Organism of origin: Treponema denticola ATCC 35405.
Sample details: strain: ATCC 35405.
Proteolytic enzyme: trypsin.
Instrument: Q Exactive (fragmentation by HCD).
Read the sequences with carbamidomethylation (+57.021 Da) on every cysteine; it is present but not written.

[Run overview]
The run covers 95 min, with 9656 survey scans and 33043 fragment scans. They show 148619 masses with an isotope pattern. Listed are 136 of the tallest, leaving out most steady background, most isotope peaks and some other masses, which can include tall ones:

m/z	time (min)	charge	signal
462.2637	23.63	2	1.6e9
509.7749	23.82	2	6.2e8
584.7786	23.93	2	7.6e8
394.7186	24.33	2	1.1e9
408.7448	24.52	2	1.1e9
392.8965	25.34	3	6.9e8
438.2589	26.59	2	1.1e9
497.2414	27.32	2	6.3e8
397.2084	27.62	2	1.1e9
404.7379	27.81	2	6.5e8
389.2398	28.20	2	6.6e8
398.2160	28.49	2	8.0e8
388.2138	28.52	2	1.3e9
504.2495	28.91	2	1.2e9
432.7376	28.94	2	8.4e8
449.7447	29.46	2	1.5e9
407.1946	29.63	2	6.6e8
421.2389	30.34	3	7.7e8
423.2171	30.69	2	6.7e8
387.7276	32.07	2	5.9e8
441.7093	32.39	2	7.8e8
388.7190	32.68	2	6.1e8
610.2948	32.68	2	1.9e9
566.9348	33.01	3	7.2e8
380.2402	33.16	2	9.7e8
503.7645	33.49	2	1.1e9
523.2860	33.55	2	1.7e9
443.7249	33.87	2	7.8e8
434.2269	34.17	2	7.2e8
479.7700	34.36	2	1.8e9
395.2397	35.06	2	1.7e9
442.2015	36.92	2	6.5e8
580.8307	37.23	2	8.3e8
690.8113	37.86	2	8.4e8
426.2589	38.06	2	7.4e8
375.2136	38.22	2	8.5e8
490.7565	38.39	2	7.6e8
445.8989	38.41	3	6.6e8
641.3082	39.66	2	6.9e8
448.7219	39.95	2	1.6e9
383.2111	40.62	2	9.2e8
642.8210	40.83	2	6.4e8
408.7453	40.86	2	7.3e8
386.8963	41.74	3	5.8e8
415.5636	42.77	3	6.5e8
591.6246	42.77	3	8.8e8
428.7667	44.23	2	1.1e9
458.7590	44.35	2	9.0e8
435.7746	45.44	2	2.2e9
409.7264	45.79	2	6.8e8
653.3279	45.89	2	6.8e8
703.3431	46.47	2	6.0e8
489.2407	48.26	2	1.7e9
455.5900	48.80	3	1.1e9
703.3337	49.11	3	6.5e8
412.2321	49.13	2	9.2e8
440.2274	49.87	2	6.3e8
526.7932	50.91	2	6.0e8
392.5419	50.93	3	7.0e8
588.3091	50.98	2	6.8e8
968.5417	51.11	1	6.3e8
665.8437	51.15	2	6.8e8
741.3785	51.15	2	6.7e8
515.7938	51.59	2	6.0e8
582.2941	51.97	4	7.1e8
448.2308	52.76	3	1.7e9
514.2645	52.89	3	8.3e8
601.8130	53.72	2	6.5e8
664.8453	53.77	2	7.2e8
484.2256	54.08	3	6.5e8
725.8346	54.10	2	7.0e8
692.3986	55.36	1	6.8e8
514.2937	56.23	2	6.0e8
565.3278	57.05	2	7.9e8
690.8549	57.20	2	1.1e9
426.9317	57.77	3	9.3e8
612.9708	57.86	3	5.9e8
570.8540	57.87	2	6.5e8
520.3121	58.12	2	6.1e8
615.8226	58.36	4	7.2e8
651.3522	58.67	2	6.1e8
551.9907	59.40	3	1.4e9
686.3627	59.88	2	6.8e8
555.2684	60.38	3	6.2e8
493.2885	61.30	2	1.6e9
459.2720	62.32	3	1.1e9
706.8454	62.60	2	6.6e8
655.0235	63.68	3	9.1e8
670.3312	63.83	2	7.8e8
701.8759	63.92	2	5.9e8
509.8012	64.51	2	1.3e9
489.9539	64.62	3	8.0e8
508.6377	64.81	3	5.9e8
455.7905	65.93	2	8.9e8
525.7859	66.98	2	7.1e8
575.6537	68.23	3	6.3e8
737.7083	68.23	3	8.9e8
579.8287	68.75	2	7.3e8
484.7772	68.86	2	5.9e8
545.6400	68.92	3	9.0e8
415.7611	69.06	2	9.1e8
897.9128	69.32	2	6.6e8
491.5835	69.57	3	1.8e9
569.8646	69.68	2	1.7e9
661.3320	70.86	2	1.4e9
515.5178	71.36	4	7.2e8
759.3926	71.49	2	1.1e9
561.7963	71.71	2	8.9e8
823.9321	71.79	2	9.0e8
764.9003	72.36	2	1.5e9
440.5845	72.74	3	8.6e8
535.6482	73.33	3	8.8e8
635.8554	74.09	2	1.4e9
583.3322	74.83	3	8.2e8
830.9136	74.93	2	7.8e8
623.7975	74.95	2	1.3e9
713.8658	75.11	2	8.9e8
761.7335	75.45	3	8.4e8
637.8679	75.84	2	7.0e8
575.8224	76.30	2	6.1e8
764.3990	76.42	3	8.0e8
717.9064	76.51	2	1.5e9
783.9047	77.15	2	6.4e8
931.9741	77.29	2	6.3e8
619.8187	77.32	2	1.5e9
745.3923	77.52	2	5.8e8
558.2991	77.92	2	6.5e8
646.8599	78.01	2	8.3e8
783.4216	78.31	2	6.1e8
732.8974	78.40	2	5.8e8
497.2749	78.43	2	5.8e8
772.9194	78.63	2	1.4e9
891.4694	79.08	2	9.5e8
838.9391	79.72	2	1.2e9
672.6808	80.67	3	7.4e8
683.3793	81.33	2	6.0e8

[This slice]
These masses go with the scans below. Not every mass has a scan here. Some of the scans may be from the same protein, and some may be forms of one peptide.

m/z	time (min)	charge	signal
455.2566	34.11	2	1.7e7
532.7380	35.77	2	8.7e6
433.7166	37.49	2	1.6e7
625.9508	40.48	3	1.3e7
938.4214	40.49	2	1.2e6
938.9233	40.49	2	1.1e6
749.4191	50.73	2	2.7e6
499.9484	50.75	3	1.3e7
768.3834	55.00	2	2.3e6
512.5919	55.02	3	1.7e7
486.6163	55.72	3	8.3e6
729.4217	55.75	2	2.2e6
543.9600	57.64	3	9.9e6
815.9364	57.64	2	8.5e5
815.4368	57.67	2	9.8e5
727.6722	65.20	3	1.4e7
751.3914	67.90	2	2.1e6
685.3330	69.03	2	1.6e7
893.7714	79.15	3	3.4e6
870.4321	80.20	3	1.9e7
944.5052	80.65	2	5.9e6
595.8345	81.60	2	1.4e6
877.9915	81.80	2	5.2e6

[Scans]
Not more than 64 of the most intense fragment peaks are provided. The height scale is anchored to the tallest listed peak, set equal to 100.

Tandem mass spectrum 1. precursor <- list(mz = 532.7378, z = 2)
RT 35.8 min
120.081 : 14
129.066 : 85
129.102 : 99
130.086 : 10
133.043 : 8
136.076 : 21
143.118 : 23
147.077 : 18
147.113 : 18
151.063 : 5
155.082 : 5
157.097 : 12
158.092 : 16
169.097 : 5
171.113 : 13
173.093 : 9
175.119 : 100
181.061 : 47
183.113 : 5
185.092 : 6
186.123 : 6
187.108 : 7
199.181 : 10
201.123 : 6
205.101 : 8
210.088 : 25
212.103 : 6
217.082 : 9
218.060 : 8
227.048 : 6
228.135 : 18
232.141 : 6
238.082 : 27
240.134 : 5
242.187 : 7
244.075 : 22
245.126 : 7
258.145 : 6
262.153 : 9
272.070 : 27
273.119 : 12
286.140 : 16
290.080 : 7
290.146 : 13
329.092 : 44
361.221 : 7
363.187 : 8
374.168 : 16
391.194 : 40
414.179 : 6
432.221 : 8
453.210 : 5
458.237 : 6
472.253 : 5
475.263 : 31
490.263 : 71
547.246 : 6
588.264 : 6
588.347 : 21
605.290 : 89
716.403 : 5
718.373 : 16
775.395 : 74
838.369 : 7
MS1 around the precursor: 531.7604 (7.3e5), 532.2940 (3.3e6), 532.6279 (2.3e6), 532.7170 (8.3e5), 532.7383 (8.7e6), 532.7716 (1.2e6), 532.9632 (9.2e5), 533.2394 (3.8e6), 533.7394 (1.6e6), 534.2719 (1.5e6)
ID: ECGLDVTDR
Confidence: 99%
Protein: Isoleucine--tRNA ligase (ileS, Q73JB2)
Fragment matches: 175.119 (y1+) | 605.290 (y5+) | 775.395 (y7+) | 490.263 (y4+) | 329.092 (b3-H2O+) | 391.194 (y3+) | 272.070 (b2-H2O+) | 143.118 (int GL-CO) | 718.373 (y6+) | 158.092 (y1-NH3+) | 286.140 (int GLD) | 374.168 (y3-NH3+) | 290.146 (y2+) | 171.113 (int GL) | 273.119 (y2-NH3+) | 217.082 (int TD) | 133.043 (imm C(cam)) | 218.060 (int CG) | 290.080 (b2+) | 201.123 (int VT) | 588.264 (y5-NH3+) | 183.113 (int VT-H2O) | 472.253 (y4-H2O+)
Probable second peptide in the scan: IKAPSGPNNQINVSR [z=3] - 242.187 (b2+) | 262.153 (y2+) | 361.221 (y3+) | 475.263 (y4+) | 588.347 (y5+) | 716.403 (y6+)

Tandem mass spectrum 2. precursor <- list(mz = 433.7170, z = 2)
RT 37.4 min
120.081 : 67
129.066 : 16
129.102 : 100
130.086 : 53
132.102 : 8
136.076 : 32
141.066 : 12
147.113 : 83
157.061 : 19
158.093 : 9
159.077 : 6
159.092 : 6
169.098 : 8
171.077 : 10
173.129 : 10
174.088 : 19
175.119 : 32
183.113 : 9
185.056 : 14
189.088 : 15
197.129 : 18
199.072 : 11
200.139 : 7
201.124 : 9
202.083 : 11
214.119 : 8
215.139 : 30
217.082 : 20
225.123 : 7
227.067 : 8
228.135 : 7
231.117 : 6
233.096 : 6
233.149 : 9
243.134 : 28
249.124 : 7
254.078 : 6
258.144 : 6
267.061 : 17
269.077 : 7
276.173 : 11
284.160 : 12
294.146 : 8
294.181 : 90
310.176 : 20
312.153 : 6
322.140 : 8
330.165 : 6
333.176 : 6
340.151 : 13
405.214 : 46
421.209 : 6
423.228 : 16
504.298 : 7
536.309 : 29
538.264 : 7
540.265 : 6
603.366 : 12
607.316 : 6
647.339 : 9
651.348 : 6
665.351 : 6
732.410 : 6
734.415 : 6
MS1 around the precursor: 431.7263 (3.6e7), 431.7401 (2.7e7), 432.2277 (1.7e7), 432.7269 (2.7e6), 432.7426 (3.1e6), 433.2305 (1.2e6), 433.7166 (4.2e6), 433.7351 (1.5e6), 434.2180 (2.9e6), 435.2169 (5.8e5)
ID: NSELEFK
Confidence: 99%
Protein: Isoleucine--tRNA ligase (ileS, Q73JB2)
Fragment matches: 129.102 (y1-H2O+) | 294.181 (y2+) | 147.113 (y1+) | 120.081 (imm F) | 130.086 (y1-NH3+) | 405.214 (y3-H2O+) | 215.139 (int EL-CO) | 536.309 (y4+) | 243.134 (int EL) | 217.082 (int SE) | 174.088 (a2+) | 423.228 (y3+) | 189.088 (int SE-CO) | 185.056 (b2-NH3+) | 199.072 (int SE-H2O) | 276.173 (y2-H2O+) | 202.083 (b2+) | 647.339 (y5-H2O+) | 225.123 (int EL-H2O) | 330.165 (int SEL) | 333.176 (y5++) | 665.351 (y5+)

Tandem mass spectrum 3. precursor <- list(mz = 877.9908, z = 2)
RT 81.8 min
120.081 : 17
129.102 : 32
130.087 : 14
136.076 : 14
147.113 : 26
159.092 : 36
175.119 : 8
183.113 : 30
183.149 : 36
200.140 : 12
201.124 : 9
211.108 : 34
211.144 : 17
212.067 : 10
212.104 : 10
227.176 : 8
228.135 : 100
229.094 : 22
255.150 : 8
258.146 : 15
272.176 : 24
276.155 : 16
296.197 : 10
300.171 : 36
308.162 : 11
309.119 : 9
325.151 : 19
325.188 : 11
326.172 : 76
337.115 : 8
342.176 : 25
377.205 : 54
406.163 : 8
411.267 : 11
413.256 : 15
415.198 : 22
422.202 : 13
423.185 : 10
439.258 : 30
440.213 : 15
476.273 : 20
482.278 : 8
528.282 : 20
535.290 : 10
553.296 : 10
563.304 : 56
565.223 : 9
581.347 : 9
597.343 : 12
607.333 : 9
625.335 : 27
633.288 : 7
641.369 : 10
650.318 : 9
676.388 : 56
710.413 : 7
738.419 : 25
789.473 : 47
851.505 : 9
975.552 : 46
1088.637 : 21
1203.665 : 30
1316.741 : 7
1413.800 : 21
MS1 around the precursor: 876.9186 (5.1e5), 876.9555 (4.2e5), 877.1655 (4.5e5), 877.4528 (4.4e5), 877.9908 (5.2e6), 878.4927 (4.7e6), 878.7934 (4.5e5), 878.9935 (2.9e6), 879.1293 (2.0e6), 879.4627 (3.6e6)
ID: LNNPLDLWILSVTEK
Confidence: 99%
Protein: Isoleucine--tRNA ligase (ileS, Q73JB2)
Fragment matches: 228.135 (b2+) | 326.172 (int PLD) | 676.388 (y6+) | 563.304 (y5+) | 377.205 (y3+) | 789.473 (y7+) | 975.552 (y8+) | 183.149 (int PL-CO) | 159.092 (imm W) | 300.171 (int LW) | 211.108 (b2-NH3+) | 129.102 (y1-H2O+) | 439.258 (int PLDL) | 1203.665 (y10+) | 183.113 (int LS-H2O) | 625.335 (int PLDLW) | 147.113 (y1+) | 342.176 (b3+) | 738.419 (int PLDLWI) | 272.176 (int LW-CO) | 415.198 (int DLW) | 229.094 (int NN) | 1413.800 (y12+) | 1088.637 (y9+) | 528.282 (int LDLW) | 476.273 (y4+) | 325.151 (b3-NH3+) | 211.144 (int PL) | 276.155 (y2+) | 258.146 (y2-H2O+) | 413.256 (int LWI) | 440.213 (int NPLD) | 130.087 (y1-NH3+) | 422.202 (b4-NH3+) | 200.140 (a2+) | 325.188 (int NPL) | 212.104 (int NP) | 535.290 (b5-NH3+) | 201.124 (int LS) | 650.318 (b6-NH3+) | 227.176 (int IL) | 1316.741 (y11+)

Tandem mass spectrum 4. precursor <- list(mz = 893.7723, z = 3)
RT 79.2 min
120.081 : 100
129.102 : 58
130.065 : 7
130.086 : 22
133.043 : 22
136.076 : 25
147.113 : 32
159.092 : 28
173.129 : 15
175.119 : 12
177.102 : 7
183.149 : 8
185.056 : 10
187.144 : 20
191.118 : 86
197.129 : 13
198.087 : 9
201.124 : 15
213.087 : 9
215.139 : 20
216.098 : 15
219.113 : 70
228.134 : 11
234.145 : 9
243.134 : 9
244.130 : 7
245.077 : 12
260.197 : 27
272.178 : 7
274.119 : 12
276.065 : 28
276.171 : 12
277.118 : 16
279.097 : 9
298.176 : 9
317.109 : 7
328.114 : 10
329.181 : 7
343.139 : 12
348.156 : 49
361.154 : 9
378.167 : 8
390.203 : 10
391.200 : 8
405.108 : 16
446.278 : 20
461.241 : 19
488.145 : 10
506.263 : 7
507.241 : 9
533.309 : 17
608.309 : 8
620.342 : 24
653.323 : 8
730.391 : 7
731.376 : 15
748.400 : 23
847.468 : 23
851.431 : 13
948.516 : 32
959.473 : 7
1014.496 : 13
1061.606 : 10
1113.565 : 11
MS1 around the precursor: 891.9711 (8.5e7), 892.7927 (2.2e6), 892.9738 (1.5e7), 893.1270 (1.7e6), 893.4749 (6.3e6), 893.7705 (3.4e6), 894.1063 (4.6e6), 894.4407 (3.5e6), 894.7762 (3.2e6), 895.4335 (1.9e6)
ID: AFELFKDYVCDETLTVQSSWLK
Confidence: 99%
Protein: Isoleucine--tRNA ligase (ileS, Q73JB2)
Fragment matches: 120.081 (imm F) | 191.118 (a2+) | 219.113 (b2+) | 129.102 (y1-H2O+) | 348.156 (b3+) | 948.516 (y8+) | 147.113 (y1+) | 276.065 (int CD) | 159.092 (imm W) | 260.197 (y2+) | 136.076 (imm Y) | 620.342 (y5+) | 847.468 (y7+) | 748.400 (y6+) | 133.043 (imm C(cam)) | 130.086 (y1-NH3+) | 215.139 (int TL) | 446.278 (y3+) | 187.144 (int TL-CO) | 461.241 (b4+) | 533.309 (y4+) | 405.108 (int CDE) | 277.118 (int FE) | 216.098 (int QS) | 201.124 (int TV) | 731.376 (y6-NH3+) | 173.129 (int TV-CO) | 851.431 (b7+) | 197.129 (int TL-H2O) | 1014.496 (b8+) | 245.077 (int DE) | 274.119 (int SW) | 276.171 (int FK) | 343.139 (int SSW-H2O) | 1113.565 (b9+) | 228.134 (int VQ) | 1061.606 (y9+) | 390.203 (int FEL) | 243.134 (int EL) | 361.154 (int SSW) | 279.097 (int DY) | 198.087 (int QS-H2O) | 608.309 (b5+) | 378.167 (int DYV) | 391.200 (int FKD) | 506.263 (int KDYV) | 329.181 (int TVQ) | 730.391 (y6-H2O+) | 244.130 (int KD)

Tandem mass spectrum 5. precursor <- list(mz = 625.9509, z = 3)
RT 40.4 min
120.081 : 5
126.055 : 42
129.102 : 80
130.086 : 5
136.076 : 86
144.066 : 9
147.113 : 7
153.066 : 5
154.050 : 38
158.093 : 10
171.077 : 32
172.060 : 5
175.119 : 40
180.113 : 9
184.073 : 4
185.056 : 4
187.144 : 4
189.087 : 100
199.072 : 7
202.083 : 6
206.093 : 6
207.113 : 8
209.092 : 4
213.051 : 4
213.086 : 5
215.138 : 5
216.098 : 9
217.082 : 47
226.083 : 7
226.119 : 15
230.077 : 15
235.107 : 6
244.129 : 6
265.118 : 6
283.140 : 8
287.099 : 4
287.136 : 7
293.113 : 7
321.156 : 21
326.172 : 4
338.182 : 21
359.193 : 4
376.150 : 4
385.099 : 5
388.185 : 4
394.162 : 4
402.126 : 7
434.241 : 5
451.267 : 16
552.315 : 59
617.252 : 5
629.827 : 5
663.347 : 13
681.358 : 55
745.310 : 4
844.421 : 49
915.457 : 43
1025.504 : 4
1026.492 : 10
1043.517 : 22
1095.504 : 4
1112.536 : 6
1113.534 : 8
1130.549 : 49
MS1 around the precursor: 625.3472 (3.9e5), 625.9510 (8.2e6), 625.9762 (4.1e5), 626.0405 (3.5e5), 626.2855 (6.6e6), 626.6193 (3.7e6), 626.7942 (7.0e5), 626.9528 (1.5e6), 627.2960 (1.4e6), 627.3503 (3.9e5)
ID: SENDGDKSQAYETLYR
Confidence: 99%
Protein: Isoleucine--tRNA ligase (ileS, Q73JB2)
Fragment matches: 189.087 (a2+) | 136.076 (imm Y) | 552.315 (y4+) | 681.358 (y5+) | 1130.549 (y9+) | 844.421 (y6+) | 217.082 (b2+) | 915.457 (y7+) | 175.119 (y1+) | 1043.517 (y8+) | 338.182 (y2+) | 321.156 (y2-NH3+) | 451.267 (y3+) | 230.077 (int ND) | 663.347 (y5-H2O+) | 1026.492 (y8-NH3+) | 158.093 (y1-NH3+) | 216.098 (int SQ) | 207.113 (int AY-CO) | 1113.534 (y9-H2O+ 13C) | 293.113 (int YE) | 402.126 (int NDGD) | 287.136 (int SQA) | 199.072 (b2-H2O+) | 244.129 (int DK) | 1112.536 (y9-H2O+) | 202.083 (int ND-CO) | 235.107 (int AY) | 265.118 (int YE-CO) | 434.241 (y3-NH3+) | 629.827 (y10++) | 215.138 (int TL) | 187.144 (int TL-CO) | 1025.504 (y8-H2O+) | 394.162 (int YET) | 376.150 (int YET-H2O) | 388.185 (int GDKS) | 287.099 (int NDG)

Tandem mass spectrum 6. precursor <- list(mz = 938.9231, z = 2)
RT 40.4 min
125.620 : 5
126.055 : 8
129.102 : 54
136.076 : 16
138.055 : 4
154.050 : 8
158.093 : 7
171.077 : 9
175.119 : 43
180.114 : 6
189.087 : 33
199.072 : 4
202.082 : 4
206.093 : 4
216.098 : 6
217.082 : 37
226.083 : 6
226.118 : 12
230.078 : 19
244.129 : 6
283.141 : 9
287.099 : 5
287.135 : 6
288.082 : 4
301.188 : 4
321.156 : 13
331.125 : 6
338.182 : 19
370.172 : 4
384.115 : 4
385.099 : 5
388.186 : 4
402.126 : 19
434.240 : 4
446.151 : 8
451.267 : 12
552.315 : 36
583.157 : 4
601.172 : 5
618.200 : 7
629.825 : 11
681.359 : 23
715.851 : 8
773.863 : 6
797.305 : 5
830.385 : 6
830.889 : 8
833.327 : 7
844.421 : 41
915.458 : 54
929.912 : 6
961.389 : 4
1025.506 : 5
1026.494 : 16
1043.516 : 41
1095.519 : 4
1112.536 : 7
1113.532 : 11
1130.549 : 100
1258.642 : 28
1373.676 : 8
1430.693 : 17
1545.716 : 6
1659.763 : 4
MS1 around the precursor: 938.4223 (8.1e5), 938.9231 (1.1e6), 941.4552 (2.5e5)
ID: SENDGDKSQAYETLYR isolated at M+1
Confidence: 99%
Protein: Isoleucine--tRNA ligase (ileS, Q73JB2)
Fragment matches: 1130.549 (y9+) | 915.458 (y7+) | 175.119 (y1+) | 1043.516 (y8+) | 844.421 (y6+) | 217.082 (b2+) | 552.315 (y4+) | 189.087 (a2+) | 1258.642 (y10+) | 681.359 (y5+) | 402.126 (int NDGD) | 230.078 (int ND) | 338.182 (y2+) | 1430.693 (y12+) | 136.076 (imm Y) | 1026.494 (y8-NH3+) | 321.156 (y2-NH3+) | 451.267 (y3+) | 629.825 (y10++) | 1113.532 (y9-NH3+) | 830.889 (y14++ 13C) | 446.151 (b4+) | 1373.676 (y11+) | 715.851 (y12++) | 158.093 (y1-NH3+) | 1112.536 (y9-H2O+) | 618.200 (b6+) | 833.327 (b8+) | 244.129 (int DK) | 287.135 (int SQA) | 830.385 (y14++) | 929.912 (parent-NH3++) | 1545.716 (y13+) | 331.125 (b3+) | 216.098 (int SQ) | 1025.506 (y8-H2O+) | 601.172 (b6-NH3+) | 287.099 (int NDG) | 202.082 (int ND-CO) | 961.389 (b9+) | 1659.763 (y14+) | 434.240 (y3-NH3+) | 288.082 (int DGD) | 199.072 (b2-H2O+)

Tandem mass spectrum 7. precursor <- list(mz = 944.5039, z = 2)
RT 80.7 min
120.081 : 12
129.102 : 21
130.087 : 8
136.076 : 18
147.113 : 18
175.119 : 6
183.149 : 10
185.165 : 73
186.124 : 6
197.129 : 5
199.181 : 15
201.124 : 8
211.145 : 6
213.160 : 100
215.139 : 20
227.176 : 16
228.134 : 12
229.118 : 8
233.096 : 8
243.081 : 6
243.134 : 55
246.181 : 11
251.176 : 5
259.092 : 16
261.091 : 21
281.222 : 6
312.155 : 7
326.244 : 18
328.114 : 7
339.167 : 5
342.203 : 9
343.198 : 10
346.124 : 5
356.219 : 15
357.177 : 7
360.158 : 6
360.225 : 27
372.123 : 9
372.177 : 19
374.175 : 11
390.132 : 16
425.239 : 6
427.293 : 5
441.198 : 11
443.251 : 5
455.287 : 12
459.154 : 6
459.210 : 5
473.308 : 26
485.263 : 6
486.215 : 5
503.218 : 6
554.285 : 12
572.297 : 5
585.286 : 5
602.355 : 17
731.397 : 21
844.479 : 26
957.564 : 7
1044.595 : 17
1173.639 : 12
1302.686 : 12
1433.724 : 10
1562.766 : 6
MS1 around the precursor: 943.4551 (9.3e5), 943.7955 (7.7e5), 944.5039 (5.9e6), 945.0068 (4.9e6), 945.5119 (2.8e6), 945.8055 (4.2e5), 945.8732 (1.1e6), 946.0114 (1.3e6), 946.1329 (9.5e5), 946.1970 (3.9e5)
ID: VLLEMEESIIEELNVK
Confidence: 99%
Protein: Isoleucine--tRNA ligase (ileS, Q73JB2)
Fragment matches: 213.160 (b2+) | 185.165 (a2+) | 243.134 (int LE) | 360.225 (y3+) | 844.479 (y7+) | 473.308 (y4+) | 731.397 (y6+) | 261.091 (int EM) | 129.102 (y1-H2O+) | 215.139 (int LE-CO) | 372.177 (int IEE) | 326.244 (b3+) | 147.113 (y1+) | 602.355 (y5+) | 1044.595 (y9+) | 259.092 (int EE) | 227.176 (int LL) | 390.132 (int EME) | 199.181 (int LL-CO) | 356.219 (int LLE) | 228.134 (int LN) | 1302.686 (y11+) | 1173.639 (y10+) | 455.287 (b4+) | 246.181 (y2+) | 374.175 (int LEM) | 1433.724 (y12+) | 343.198 (y3-NH3+) | 372.123 (int EME-H2O) | 233.096 (int EM-CO) | 130.087 (y1-NH3+) | 201.124 (int SI) | 328.114 (int EES-H2O) | 957.564 (y8+) | 357.177 (int ELN) | 243.081 (int EM-H2O) | 1562.766 (y13+) | 485.263 (int IIEE) | 503.218 (int LEME) | 427.293 (a4+) | 339.167 (int ELN-H2O) | 443.251 (int ESII) | 346.124 (int EES) | 459.210 (int EESI)

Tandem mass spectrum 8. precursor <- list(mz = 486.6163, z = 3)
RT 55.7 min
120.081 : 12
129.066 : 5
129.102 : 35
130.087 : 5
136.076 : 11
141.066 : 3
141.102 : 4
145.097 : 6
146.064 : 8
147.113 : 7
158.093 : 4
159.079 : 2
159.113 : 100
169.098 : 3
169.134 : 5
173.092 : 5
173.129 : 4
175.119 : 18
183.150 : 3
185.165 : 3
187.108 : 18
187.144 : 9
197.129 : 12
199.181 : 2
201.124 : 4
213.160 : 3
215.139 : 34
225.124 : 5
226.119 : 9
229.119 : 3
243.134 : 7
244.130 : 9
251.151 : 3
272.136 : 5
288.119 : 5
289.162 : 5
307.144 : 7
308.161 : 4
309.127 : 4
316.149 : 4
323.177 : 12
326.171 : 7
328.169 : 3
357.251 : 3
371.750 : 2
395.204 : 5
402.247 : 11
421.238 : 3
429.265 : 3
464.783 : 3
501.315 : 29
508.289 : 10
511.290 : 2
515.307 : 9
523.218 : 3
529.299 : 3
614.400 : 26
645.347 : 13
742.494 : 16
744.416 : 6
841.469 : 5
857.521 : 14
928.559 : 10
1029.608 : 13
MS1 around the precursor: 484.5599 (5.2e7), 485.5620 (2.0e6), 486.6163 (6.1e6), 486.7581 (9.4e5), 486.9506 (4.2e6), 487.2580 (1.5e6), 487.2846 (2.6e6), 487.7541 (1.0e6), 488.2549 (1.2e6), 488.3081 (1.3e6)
ID: SVEITADKIVINR
Confidence: 99%
Protein: Isoleucine--tRNA ligase (ileS, Q73JB2)
Fragment matches: 159.113 (a2+) | 215.139 (int IT) | 501.315 (y4+) | 614.400 (y5+) | 175.119 (y1+) | 187.108 (b2+) | 742.494 (y6+) | 857.521 (y7+) | 1029.608 (y9+) | 197.129 (int IT-H2O) | 402.247 (y3+) | 928.559 (y8+) | 187.144 (int IT-CO) | 515.307 (y9++) | 244.130 (int DK) | 243.134 (int EI) | 145.097 (int TA-CO) | 272.136 (y2-NH3+) | 173.092 (int TA) | 288.119 (int TAD) | 225.124 (int EI-H2O) | 289.162 (y2+) | 158.093 (y1-NH3+) | 201.124 (int VE-CO) | 316.149 (b3+) | 169.098 (b2-H2O+) | 229.119 (int VE) | 185.165 (int IV-CO) | 213.160 (int IV) | 429.265 (y7++) | 464.783 (y8++) | 371.750 (y6++)

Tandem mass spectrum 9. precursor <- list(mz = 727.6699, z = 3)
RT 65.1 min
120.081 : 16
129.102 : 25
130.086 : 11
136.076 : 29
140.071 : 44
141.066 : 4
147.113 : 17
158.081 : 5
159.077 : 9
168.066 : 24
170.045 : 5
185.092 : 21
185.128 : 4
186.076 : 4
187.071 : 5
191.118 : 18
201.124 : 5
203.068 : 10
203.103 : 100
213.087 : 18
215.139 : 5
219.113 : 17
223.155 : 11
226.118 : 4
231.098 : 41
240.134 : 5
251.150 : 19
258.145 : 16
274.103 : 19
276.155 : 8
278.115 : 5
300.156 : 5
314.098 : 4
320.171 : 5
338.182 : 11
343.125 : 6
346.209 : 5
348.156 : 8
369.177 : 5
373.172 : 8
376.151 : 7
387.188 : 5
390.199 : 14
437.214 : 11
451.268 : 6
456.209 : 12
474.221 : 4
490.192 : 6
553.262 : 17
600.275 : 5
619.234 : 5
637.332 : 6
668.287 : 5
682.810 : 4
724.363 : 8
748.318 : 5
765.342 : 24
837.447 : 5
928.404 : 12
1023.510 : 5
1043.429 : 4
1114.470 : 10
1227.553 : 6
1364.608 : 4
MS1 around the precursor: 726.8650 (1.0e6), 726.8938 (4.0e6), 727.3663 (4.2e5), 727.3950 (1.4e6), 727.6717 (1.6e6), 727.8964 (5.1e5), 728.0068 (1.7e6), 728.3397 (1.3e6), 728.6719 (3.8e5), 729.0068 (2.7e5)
ID: TESDALSIHLADYPDYNEK
Confidence: 99%
Protein: Isoleucine--tRNA ligase (ileS, Q73JB2)
Fragment matches: 203.103 (a2+) | 231.098 (b2+) | 136.076 (imm Y) | 129.102 (y1-H2O+) | 765.342 (y6+) | 274.103 (int SDA) | 251.150 (int IH) | 213.087 (b2-H2O+) | 147.113 (y1+) | 553.262 (y4+) | 258.145 (y2-H2O+) | 390.199 (y3+) | 928.404 (y7+) | 223.155 (int IH-CO) | 437.214 (int HLAD) | 338.182 (int SIH) | 130.086 (y1-NH3+) | 203.068 (int SD) | 1114.470 (y9+) | 159.077 (int DA-CO) | 373.172 (y3-NH3+) | 276.155 (y2+) | 376.151 (int DYP) | 490.192 (int PDYN) | 1227.553 (y10+) | 451.268 (int LSIH) | 187.071 (int DA) | 619.234 (int PDYNE) | 748.318 (y6-NH3+) | 387.188 (int SDAL) | 668.287 (y5+) | 320.171 (int SIH-H2O) | 300.156 (int DAL) | 278.115 (int YN) | 201.124 (int LS) | 1364.608 (y11+) | 185.128 (int AL) | 1043.429 (y8+) | 682.810 (y11++)

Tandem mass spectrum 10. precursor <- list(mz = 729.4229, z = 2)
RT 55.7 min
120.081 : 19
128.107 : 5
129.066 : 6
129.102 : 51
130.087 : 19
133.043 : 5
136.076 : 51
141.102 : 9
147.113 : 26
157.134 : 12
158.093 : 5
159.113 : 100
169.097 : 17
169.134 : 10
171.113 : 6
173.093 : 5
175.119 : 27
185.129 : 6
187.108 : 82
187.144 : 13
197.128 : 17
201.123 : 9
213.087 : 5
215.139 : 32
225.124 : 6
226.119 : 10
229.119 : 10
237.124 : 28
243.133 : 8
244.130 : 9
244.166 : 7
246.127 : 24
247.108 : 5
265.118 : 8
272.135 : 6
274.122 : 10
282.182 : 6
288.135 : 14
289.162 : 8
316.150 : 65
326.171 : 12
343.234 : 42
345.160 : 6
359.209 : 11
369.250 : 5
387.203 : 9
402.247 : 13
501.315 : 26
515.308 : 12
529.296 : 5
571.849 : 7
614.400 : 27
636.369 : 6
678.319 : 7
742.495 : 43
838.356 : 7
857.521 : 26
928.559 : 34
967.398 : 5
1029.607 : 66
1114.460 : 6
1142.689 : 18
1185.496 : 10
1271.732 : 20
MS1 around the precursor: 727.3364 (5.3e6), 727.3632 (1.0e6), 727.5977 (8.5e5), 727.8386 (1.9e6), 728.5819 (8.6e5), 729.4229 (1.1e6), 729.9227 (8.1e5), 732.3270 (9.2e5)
The same neutral mass as scan 8, in a different charge state and at about the same time. Recurring here: that scan's y3+, y4+, y5+, y6+, y7+, y8+, y9+ and y9++.
ID: SVEITADKIVINR
Confidence: 99%
Protein: Isoleucine--tRNA ligase (ileS, Q73JB2)
Fragment matches: 159.113 (a2+) | 187.108 (b2+) | 1029.607 (y9+) | 316.150 (b3+) | 742.495 (y6+) | 928.559 (y8+) | 215.139 (int IT) | 175.119 (y1+) | 614.400 (y5+) | 501.315 (y4+) | 857.521 (y7+) | 1271.732 (y11+) | 1142.689 (y10+) | 169.097 (b2-H2O+) | 197.128 (int IT-H2O) | 402.247 (y3+) | 187.144 (int IT-CO) | 515.308 (y9++) | 229.119 (int VE) | 244.130 (int DK) | 201.123 (int VE-CO) | 289.162 (y2+) | 243.133 (int EI) | 571.849 (y10++) | 225.124 (int EI-H2O) | 272.135 (y2-NH3+) | 636.369 (y11++) | 158.093 (y1-NH3+) | 173.093 (int TA)

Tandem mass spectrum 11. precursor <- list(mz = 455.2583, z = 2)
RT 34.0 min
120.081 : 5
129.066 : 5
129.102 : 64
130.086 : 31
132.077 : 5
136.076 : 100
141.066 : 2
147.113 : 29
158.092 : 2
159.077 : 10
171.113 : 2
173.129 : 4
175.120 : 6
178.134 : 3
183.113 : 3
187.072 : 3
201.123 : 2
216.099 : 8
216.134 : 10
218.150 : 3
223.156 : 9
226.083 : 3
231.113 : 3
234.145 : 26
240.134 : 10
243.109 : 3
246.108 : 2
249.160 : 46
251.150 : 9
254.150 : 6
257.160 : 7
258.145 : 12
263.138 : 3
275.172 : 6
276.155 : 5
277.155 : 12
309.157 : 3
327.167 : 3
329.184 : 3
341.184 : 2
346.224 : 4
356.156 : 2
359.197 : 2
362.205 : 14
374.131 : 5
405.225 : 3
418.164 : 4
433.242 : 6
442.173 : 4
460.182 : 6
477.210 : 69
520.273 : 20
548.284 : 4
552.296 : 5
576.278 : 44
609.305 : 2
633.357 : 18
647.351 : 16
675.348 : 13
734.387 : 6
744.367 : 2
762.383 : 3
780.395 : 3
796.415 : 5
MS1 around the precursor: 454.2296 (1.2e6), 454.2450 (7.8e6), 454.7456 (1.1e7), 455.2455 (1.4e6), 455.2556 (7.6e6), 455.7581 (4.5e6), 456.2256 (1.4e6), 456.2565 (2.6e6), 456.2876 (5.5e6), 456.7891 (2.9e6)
ID: LYLSASQK
Confidence: 99%
Protein: Isoleucine--tRNA ligase (ileS, Q73JB2)
Fragment matches: 136.076 (imm Y) | 129.102 (y1-H2O+) | 249.160 (a2+) | 130.086 (y1-NH3+) | 147.113 (y1+) | 520.273 (y5+) | 633.357 (y6+) | 362.205 (y3+) | 258.145 (y2-NH3+) | 277.155 (b2+) | 159.077 (int SA) | 216.099 (int SQ) | 257.160 (y2-H2O+) | 433.242 (y4+) | 275.172 (y2+) | 796.415 (y7+) | 173.129 (int LS-CO) | 183.113 (int LS-H2O) | 246.108 (int SAS) | 201.123 (int LS) | 141.066 (int SA-H2O)

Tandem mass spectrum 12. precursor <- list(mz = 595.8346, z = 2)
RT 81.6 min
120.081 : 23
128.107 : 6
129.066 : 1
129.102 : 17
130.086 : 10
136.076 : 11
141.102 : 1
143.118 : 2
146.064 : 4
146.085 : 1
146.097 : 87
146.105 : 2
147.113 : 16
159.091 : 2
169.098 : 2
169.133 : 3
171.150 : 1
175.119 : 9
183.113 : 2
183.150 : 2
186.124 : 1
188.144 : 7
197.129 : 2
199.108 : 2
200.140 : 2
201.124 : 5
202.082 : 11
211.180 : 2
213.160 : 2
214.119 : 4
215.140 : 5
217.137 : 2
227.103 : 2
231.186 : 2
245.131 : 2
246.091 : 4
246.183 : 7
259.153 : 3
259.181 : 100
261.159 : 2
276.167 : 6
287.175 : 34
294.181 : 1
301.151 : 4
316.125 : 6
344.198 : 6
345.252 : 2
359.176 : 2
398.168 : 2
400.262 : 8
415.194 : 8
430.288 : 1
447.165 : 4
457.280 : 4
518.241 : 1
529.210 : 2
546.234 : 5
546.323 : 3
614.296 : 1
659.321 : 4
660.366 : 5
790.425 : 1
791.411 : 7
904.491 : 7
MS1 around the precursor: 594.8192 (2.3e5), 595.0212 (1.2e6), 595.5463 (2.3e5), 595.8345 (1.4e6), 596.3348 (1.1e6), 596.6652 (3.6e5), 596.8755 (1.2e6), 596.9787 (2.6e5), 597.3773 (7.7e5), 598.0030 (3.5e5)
ID: (+26.02)-LFLMNSNVVK
Confidence: 85%
Protein: Isoleucine--tRNA ligase (ileS, Q73JB2)
Fragment matches: 259.181 (a2+) | 287.175 (b2+) | 120.081 (imm F) | 129.102 (y1-H2O+) | 147.113 (y1+) | 202.082 (int NS) | 130.086 (y1-NH3+) | 400.262 (b3+) | 415.194 (int NSNV) | 246.183 (y2+) | 791.411 (y7+) | 904.491 (y8+) | 316.125 (int NSN) | 660.366 (y6+) | 246.091 (int MN) | 301.151 (int SNV) | 447.165 (int MNSN) | 214.119 (int NV) | 546.323 (y5+) | 217.137 (int LM-CO) | 245.131 (int LM) | 345.252 (y3+) | 359.176 (int LMN) | 261.159 (int FL) | 186.124 (int NV-CO)

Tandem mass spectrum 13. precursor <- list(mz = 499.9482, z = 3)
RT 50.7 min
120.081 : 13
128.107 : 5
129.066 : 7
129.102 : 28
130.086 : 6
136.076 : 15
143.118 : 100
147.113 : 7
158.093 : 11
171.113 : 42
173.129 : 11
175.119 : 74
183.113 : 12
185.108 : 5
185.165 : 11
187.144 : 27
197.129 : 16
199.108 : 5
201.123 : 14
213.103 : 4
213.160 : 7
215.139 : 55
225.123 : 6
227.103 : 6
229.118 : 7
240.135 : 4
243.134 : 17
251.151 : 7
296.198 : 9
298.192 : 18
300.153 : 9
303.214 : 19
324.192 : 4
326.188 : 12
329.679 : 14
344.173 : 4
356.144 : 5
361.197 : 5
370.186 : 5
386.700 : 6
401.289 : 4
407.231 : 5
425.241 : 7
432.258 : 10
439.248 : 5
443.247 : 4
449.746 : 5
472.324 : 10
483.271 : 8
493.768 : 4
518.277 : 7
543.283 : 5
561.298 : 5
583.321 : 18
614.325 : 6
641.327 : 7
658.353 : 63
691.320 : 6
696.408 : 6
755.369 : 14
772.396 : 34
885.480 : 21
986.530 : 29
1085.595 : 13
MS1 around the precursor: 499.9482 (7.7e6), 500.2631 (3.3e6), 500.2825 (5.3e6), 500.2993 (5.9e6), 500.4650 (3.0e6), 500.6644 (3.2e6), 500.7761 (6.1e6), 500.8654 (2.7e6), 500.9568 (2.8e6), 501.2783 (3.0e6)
ID: AVEIVTLNPEEKR
Confidence: 99%
Protein: Isoleucine--tRNA ligase (ileS, Q73JB2)
Fragment matches: 143.118 (a2+) | 175.119 (y1+) | 658.353 (y5+) | 215.139 (int TL) | 171.113 (b2+) | 772.396 (y6+) | 986.530 (y8+) | 187.144 (int TL-CO) | 885.480 (y7+) | 303.214 (y2+) | 243.134 (int EI) | 197.129 (int TL-H2O) | 755.369 (y6-NH3+) | 329.679 (y5++) | 201.123 (int VT) | 1085.595 (y9+) | 183.113 (int VT-H2O) | 158.093 (y1-NH3+) | 185.165 (int IV-CO) | 173.129 (int VT-CO) | 432.258 (y3+) | 300.153 (b3+) | 229.118 (int VE) | 641.327 (y5-NH3+) | 213.160 (int IV) | 386.700 (y6++) | 225.123 (int EI-H2O) | 227.103 (int PE) | 356.144 (int PEE) | 561.298 (y4+) | 543.283 (y4-H2O+) | 199.108 (int PE-CO) | 493.768 (y8++) | 443.247 (y7++)

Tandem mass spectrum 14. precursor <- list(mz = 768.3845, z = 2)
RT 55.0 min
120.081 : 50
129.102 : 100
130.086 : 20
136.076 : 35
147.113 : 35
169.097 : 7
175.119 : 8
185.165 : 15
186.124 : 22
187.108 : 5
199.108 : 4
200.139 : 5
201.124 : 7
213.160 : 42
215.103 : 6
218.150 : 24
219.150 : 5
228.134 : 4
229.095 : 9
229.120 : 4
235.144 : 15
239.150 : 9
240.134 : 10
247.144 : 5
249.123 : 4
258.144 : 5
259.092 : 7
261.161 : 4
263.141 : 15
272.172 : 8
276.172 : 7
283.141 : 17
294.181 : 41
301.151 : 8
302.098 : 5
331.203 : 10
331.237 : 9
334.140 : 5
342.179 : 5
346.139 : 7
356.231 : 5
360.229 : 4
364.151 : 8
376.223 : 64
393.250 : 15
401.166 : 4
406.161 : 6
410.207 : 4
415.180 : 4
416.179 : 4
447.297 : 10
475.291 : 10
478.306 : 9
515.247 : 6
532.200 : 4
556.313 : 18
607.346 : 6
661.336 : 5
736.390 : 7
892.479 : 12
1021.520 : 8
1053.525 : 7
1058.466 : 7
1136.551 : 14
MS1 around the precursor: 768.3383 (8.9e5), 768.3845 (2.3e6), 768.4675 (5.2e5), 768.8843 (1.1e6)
ID: VDGKDEGVEEFLAK
Confidence: 99%
Protein: Isoleucine--tRNA ligase (ileS, Q73JB2)
Fragment matches: 129.102 (y1-H2O+) | 120.081 (imm F) | 147.113 (y1+) | 218.150 (y2+) | 130.086 (y1-NH3+) | 1136.551 (y10+) | 892.479 (y8+) | 478.306 (y4+) | 331.237 (y3+) | 1021.520 (y9+) | 301.151 (int DGK) | 1058.466 (b10+) | 201.124 (y2-NH3+) | 736.390 (y6+) | 215.103 (b2+) | 406.161 (int EEF) | 607.346 (y5+) | 515.247 (b5+) | 200.139 (y2-H2O+) | 661.336 (y12++) | 187.108 (a2+) | 302.098 (int DEG) | 416.179 (int DGKD) | 401.166 (int DEGV) | 415.180 (int EGVE)

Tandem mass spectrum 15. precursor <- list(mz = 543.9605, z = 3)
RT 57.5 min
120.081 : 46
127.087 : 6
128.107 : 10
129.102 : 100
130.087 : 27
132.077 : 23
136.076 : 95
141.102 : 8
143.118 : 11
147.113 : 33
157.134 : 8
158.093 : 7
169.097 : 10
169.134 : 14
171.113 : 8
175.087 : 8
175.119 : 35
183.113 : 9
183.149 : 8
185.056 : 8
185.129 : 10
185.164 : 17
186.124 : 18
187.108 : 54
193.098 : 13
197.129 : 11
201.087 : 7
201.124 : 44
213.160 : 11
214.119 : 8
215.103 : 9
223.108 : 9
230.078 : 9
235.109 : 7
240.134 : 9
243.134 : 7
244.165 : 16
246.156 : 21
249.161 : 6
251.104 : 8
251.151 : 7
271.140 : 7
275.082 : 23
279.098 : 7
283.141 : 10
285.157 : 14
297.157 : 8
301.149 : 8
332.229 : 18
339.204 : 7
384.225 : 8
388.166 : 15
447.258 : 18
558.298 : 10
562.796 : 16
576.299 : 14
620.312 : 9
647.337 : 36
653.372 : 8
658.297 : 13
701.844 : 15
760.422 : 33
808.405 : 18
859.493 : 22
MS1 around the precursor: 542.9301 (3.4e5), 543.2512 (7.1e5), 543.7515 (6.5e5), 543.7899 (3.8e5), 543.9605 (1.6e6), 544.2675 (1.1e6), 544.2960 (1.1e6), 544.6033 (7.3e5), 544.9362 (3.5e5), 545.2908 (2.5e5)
ID: NCIVNGLVLAEDGKK
Confidence: 99%
Protein: Isoleucine--tRNA ligase (ileS, Q73JB2)
Fragment matches: 129.102 (y1-H2O+) | 647.337 (y6+) | 760.422 (y7+) | 147.113 (y1+) | 130.087 (y1-NH3+) | 275.082 (b2+) | 859.493 (y8+) | 447.258 (y4+) | 332.229 (y3+) | 388.166 (b3+) | 576.299 (y5+) | 285.157 (int NGL) | 658.297 (b6+) | 301.149 (int DGK) | 384.225 (int IVNG) | 271.140 (int VNG)

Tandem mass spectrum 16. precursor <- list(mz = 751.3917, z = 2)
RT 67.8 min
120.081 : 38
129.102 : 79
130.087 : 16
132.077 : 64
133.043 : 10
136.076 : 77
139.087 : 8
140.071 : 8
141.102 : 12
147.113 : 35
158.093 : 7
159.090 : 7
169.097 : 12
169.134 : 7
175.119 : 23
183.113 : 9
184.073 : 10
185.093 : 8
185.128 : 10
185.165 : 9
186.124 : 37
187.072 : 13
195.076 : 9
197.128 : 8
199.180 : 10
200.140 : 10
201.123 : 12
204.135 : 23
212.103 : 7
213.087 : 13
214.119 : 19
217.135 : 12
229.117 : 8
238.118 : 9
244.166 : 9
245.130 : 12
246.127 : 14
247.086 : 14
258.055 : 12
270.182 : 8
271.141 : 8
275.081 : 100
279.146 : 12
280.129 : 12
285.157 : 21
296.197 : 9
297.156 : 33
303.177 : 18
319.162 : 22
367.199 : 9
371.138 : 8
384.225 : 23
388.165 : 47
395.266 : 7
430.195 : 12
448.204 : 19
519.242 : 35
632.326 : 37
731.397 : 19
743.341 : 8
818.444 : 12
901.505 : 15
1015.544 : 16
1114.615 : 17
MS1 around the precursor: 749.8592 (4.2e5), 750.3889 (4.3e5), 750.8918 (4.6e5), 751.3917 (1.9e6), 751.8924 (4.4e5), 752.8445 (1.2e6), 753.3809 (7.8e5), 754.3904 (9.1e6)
Relative to scan 15, this peptide measures about 128.09 Da lighter. The peaks in common include that scan's b2+, b3+ and y1+. Moved by the same mass: scan 15's y3+ to 204.135 (y2+ here), y4+ to 319.162 (y3+ here), y5+ to 448.204 (y4+ here), y6+ to 519.242 (y5+ here), y7+ to 632.326 (y6+ here).
ID: NCIVNGLVLAEDGK
Confidence: 99%
Protein: Isoleucine--tRNA ligase (ileS, Q73JB2)
Fragment matches: 275.081 (b2+) | 129.102 (y1-H2O+) | 388.165 (b3+) | 632.326 (y6+) | 186.124 (y2-H2O+) | 147.113 (y1+) | 519.242 (y5+) | 204.135 (y2+) | 384.225 (int IVNG) | 319.162 (y3+) | 285.157 (int NGL) | 448.204 (y4+) | 731.397 (y7+) | 1114.615 (y11+) | 130.087 (y1-NH3+) | 1015.544 (y10+) | 901.505 (y9+) | 247.086 (a2+) | 258.055 (b2-NH3+) | 430.195 (y4-H2O+) | 133.043 (imm C(cam)) | 271.141 (int VNG) | 270.182 (int GLV) | 371.138 (b3-NH3+)

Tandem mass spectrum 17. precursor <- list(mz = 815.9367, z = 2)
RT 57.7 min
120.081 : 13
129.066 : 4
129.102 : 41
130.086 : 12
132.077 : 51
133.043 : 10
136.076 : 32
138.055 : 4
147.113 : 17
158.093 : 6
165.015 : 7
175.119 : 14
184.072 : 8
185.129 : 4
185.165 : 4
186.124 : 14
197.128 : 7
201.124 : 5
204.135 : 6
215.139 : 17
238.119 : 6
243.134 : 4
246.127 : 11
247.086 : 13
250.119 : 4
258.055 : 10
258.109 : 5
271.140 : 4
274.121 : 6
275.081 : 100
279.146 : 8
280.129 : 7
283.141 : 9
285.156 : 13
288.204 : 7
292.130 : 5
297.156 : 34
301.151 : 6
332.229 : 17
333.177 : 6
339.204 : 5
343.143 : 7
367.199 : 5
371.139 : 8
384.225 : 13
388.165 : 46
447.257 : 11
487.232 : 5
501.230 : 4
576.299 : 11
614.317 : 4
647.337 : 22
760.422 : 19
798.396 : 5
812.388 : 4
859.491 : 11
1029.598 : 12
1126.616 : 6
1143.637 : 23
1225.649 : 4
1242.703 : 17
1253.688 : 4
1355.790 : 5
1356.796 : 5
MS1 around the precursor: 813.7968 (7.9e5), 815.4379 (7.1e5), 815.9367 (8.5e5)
ID: NCIVNGLVLAEDGKK isolated at M+1
Confidence: 98%
Protein: Isoleucine--tRNA ligase (ileS, Q73JB2)
Fragment matches: 275.081 (b2+) | 388.165 (b3+) | 129.102 (y1-H2O+) | 1143.637 (y11+) | 647.337 (y6+) | 760.422 (y7+) | 1242.703 (y12+) | 332.229 (y3+) | 147.113 (y1+) | 186.124 (int GK) | 247.086 (a2+) | 285.156 (int NGL) | 384.225 (int IVNG) | 130.086 (y1-NH3+) | 1029.598 (y10+) | 859.491 (y8+) | 447.257 (y4+) | 576.299 (y5+) | 246.127 (int CI-CO) | 258.055 (b2-NH3+) | 133.043 (imm C(cam)) | 371.139 (b3-NH3+) | 274.121 (int CI) | 1126.616 (y11-NH3+) | 301.151 (int DGK) | 1356.796 (y13+ 13C) | 487.232 (b4+) | 1355.790 (y13+) | 271.140 (int VNG) | 185.129 (int LA)

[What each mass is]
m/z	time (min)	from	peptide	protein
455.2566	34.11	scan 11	LYLSASQK	ileS
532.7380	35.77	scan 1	ECGLDVTDR	ileS
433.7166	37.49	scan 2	NSELEFK	ileS
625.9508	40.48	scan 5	SENDGDKSQAYETLYR	ileS
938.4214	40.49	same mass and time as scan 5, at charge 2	SENDGDKSQAYETLYR	ileS
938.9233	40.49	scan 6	SENDGDKSQAYETLYR isolated at M+1	ileS
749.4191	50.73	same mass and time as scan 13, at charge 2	AVEIVTLNPEEKR	ileS
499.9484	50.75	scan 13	AVEIVTLNPEEKR	ileS
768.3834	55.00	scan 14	VDGKDEGVEEFLAK	ileS
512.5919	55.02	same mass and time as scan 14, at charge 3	VDGKDEGVEEFLAK	ileS
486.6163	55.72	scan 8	SVEITADKIVINR	ileS
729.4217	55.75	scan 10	SVEITADKIVINR	ileS
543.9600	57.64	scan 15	NCIVNGLVLAEDGKK	ileS
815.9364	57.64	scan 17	NCIVNGLVLAEDGKK isolated at M+1	ileS
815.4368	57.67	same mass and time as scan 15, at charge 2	NCIVNGLVLAEDGKK	ileS
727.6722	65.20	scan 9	TESDALSIHLADYPDYNEK	ileS
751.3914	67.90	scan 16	NCIVNGLVLAEDGK	ileS
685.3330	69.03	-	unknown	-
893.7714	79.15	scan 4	AFELFKDYVCDETLTVQSSWLK	ileS
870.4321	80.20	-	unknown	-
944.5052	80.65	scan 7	VLLEMEESIIEELNVK	ileS
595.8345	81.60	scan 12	(+26.02)-LFLMNSNVVK	ileS
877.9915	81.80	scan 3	LNNPLDLWILSVTEK	ileS

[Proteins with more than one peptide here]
- Scans 1, 2, 3, 4, 5, 6, 7, 8, 9, 10, 11, 12, 13, 14, 15, 16 and 17: 14 peptides of Isoleucine--tRNA ligase (ileS, Q73JB2). These scans cover residues 612-626, 651-660, 706-734, 777-792, 818-836, 839-845, 873-901, 964-976, 1021-1029, 1032-1039 and 1049-1070 of its 1100 residues.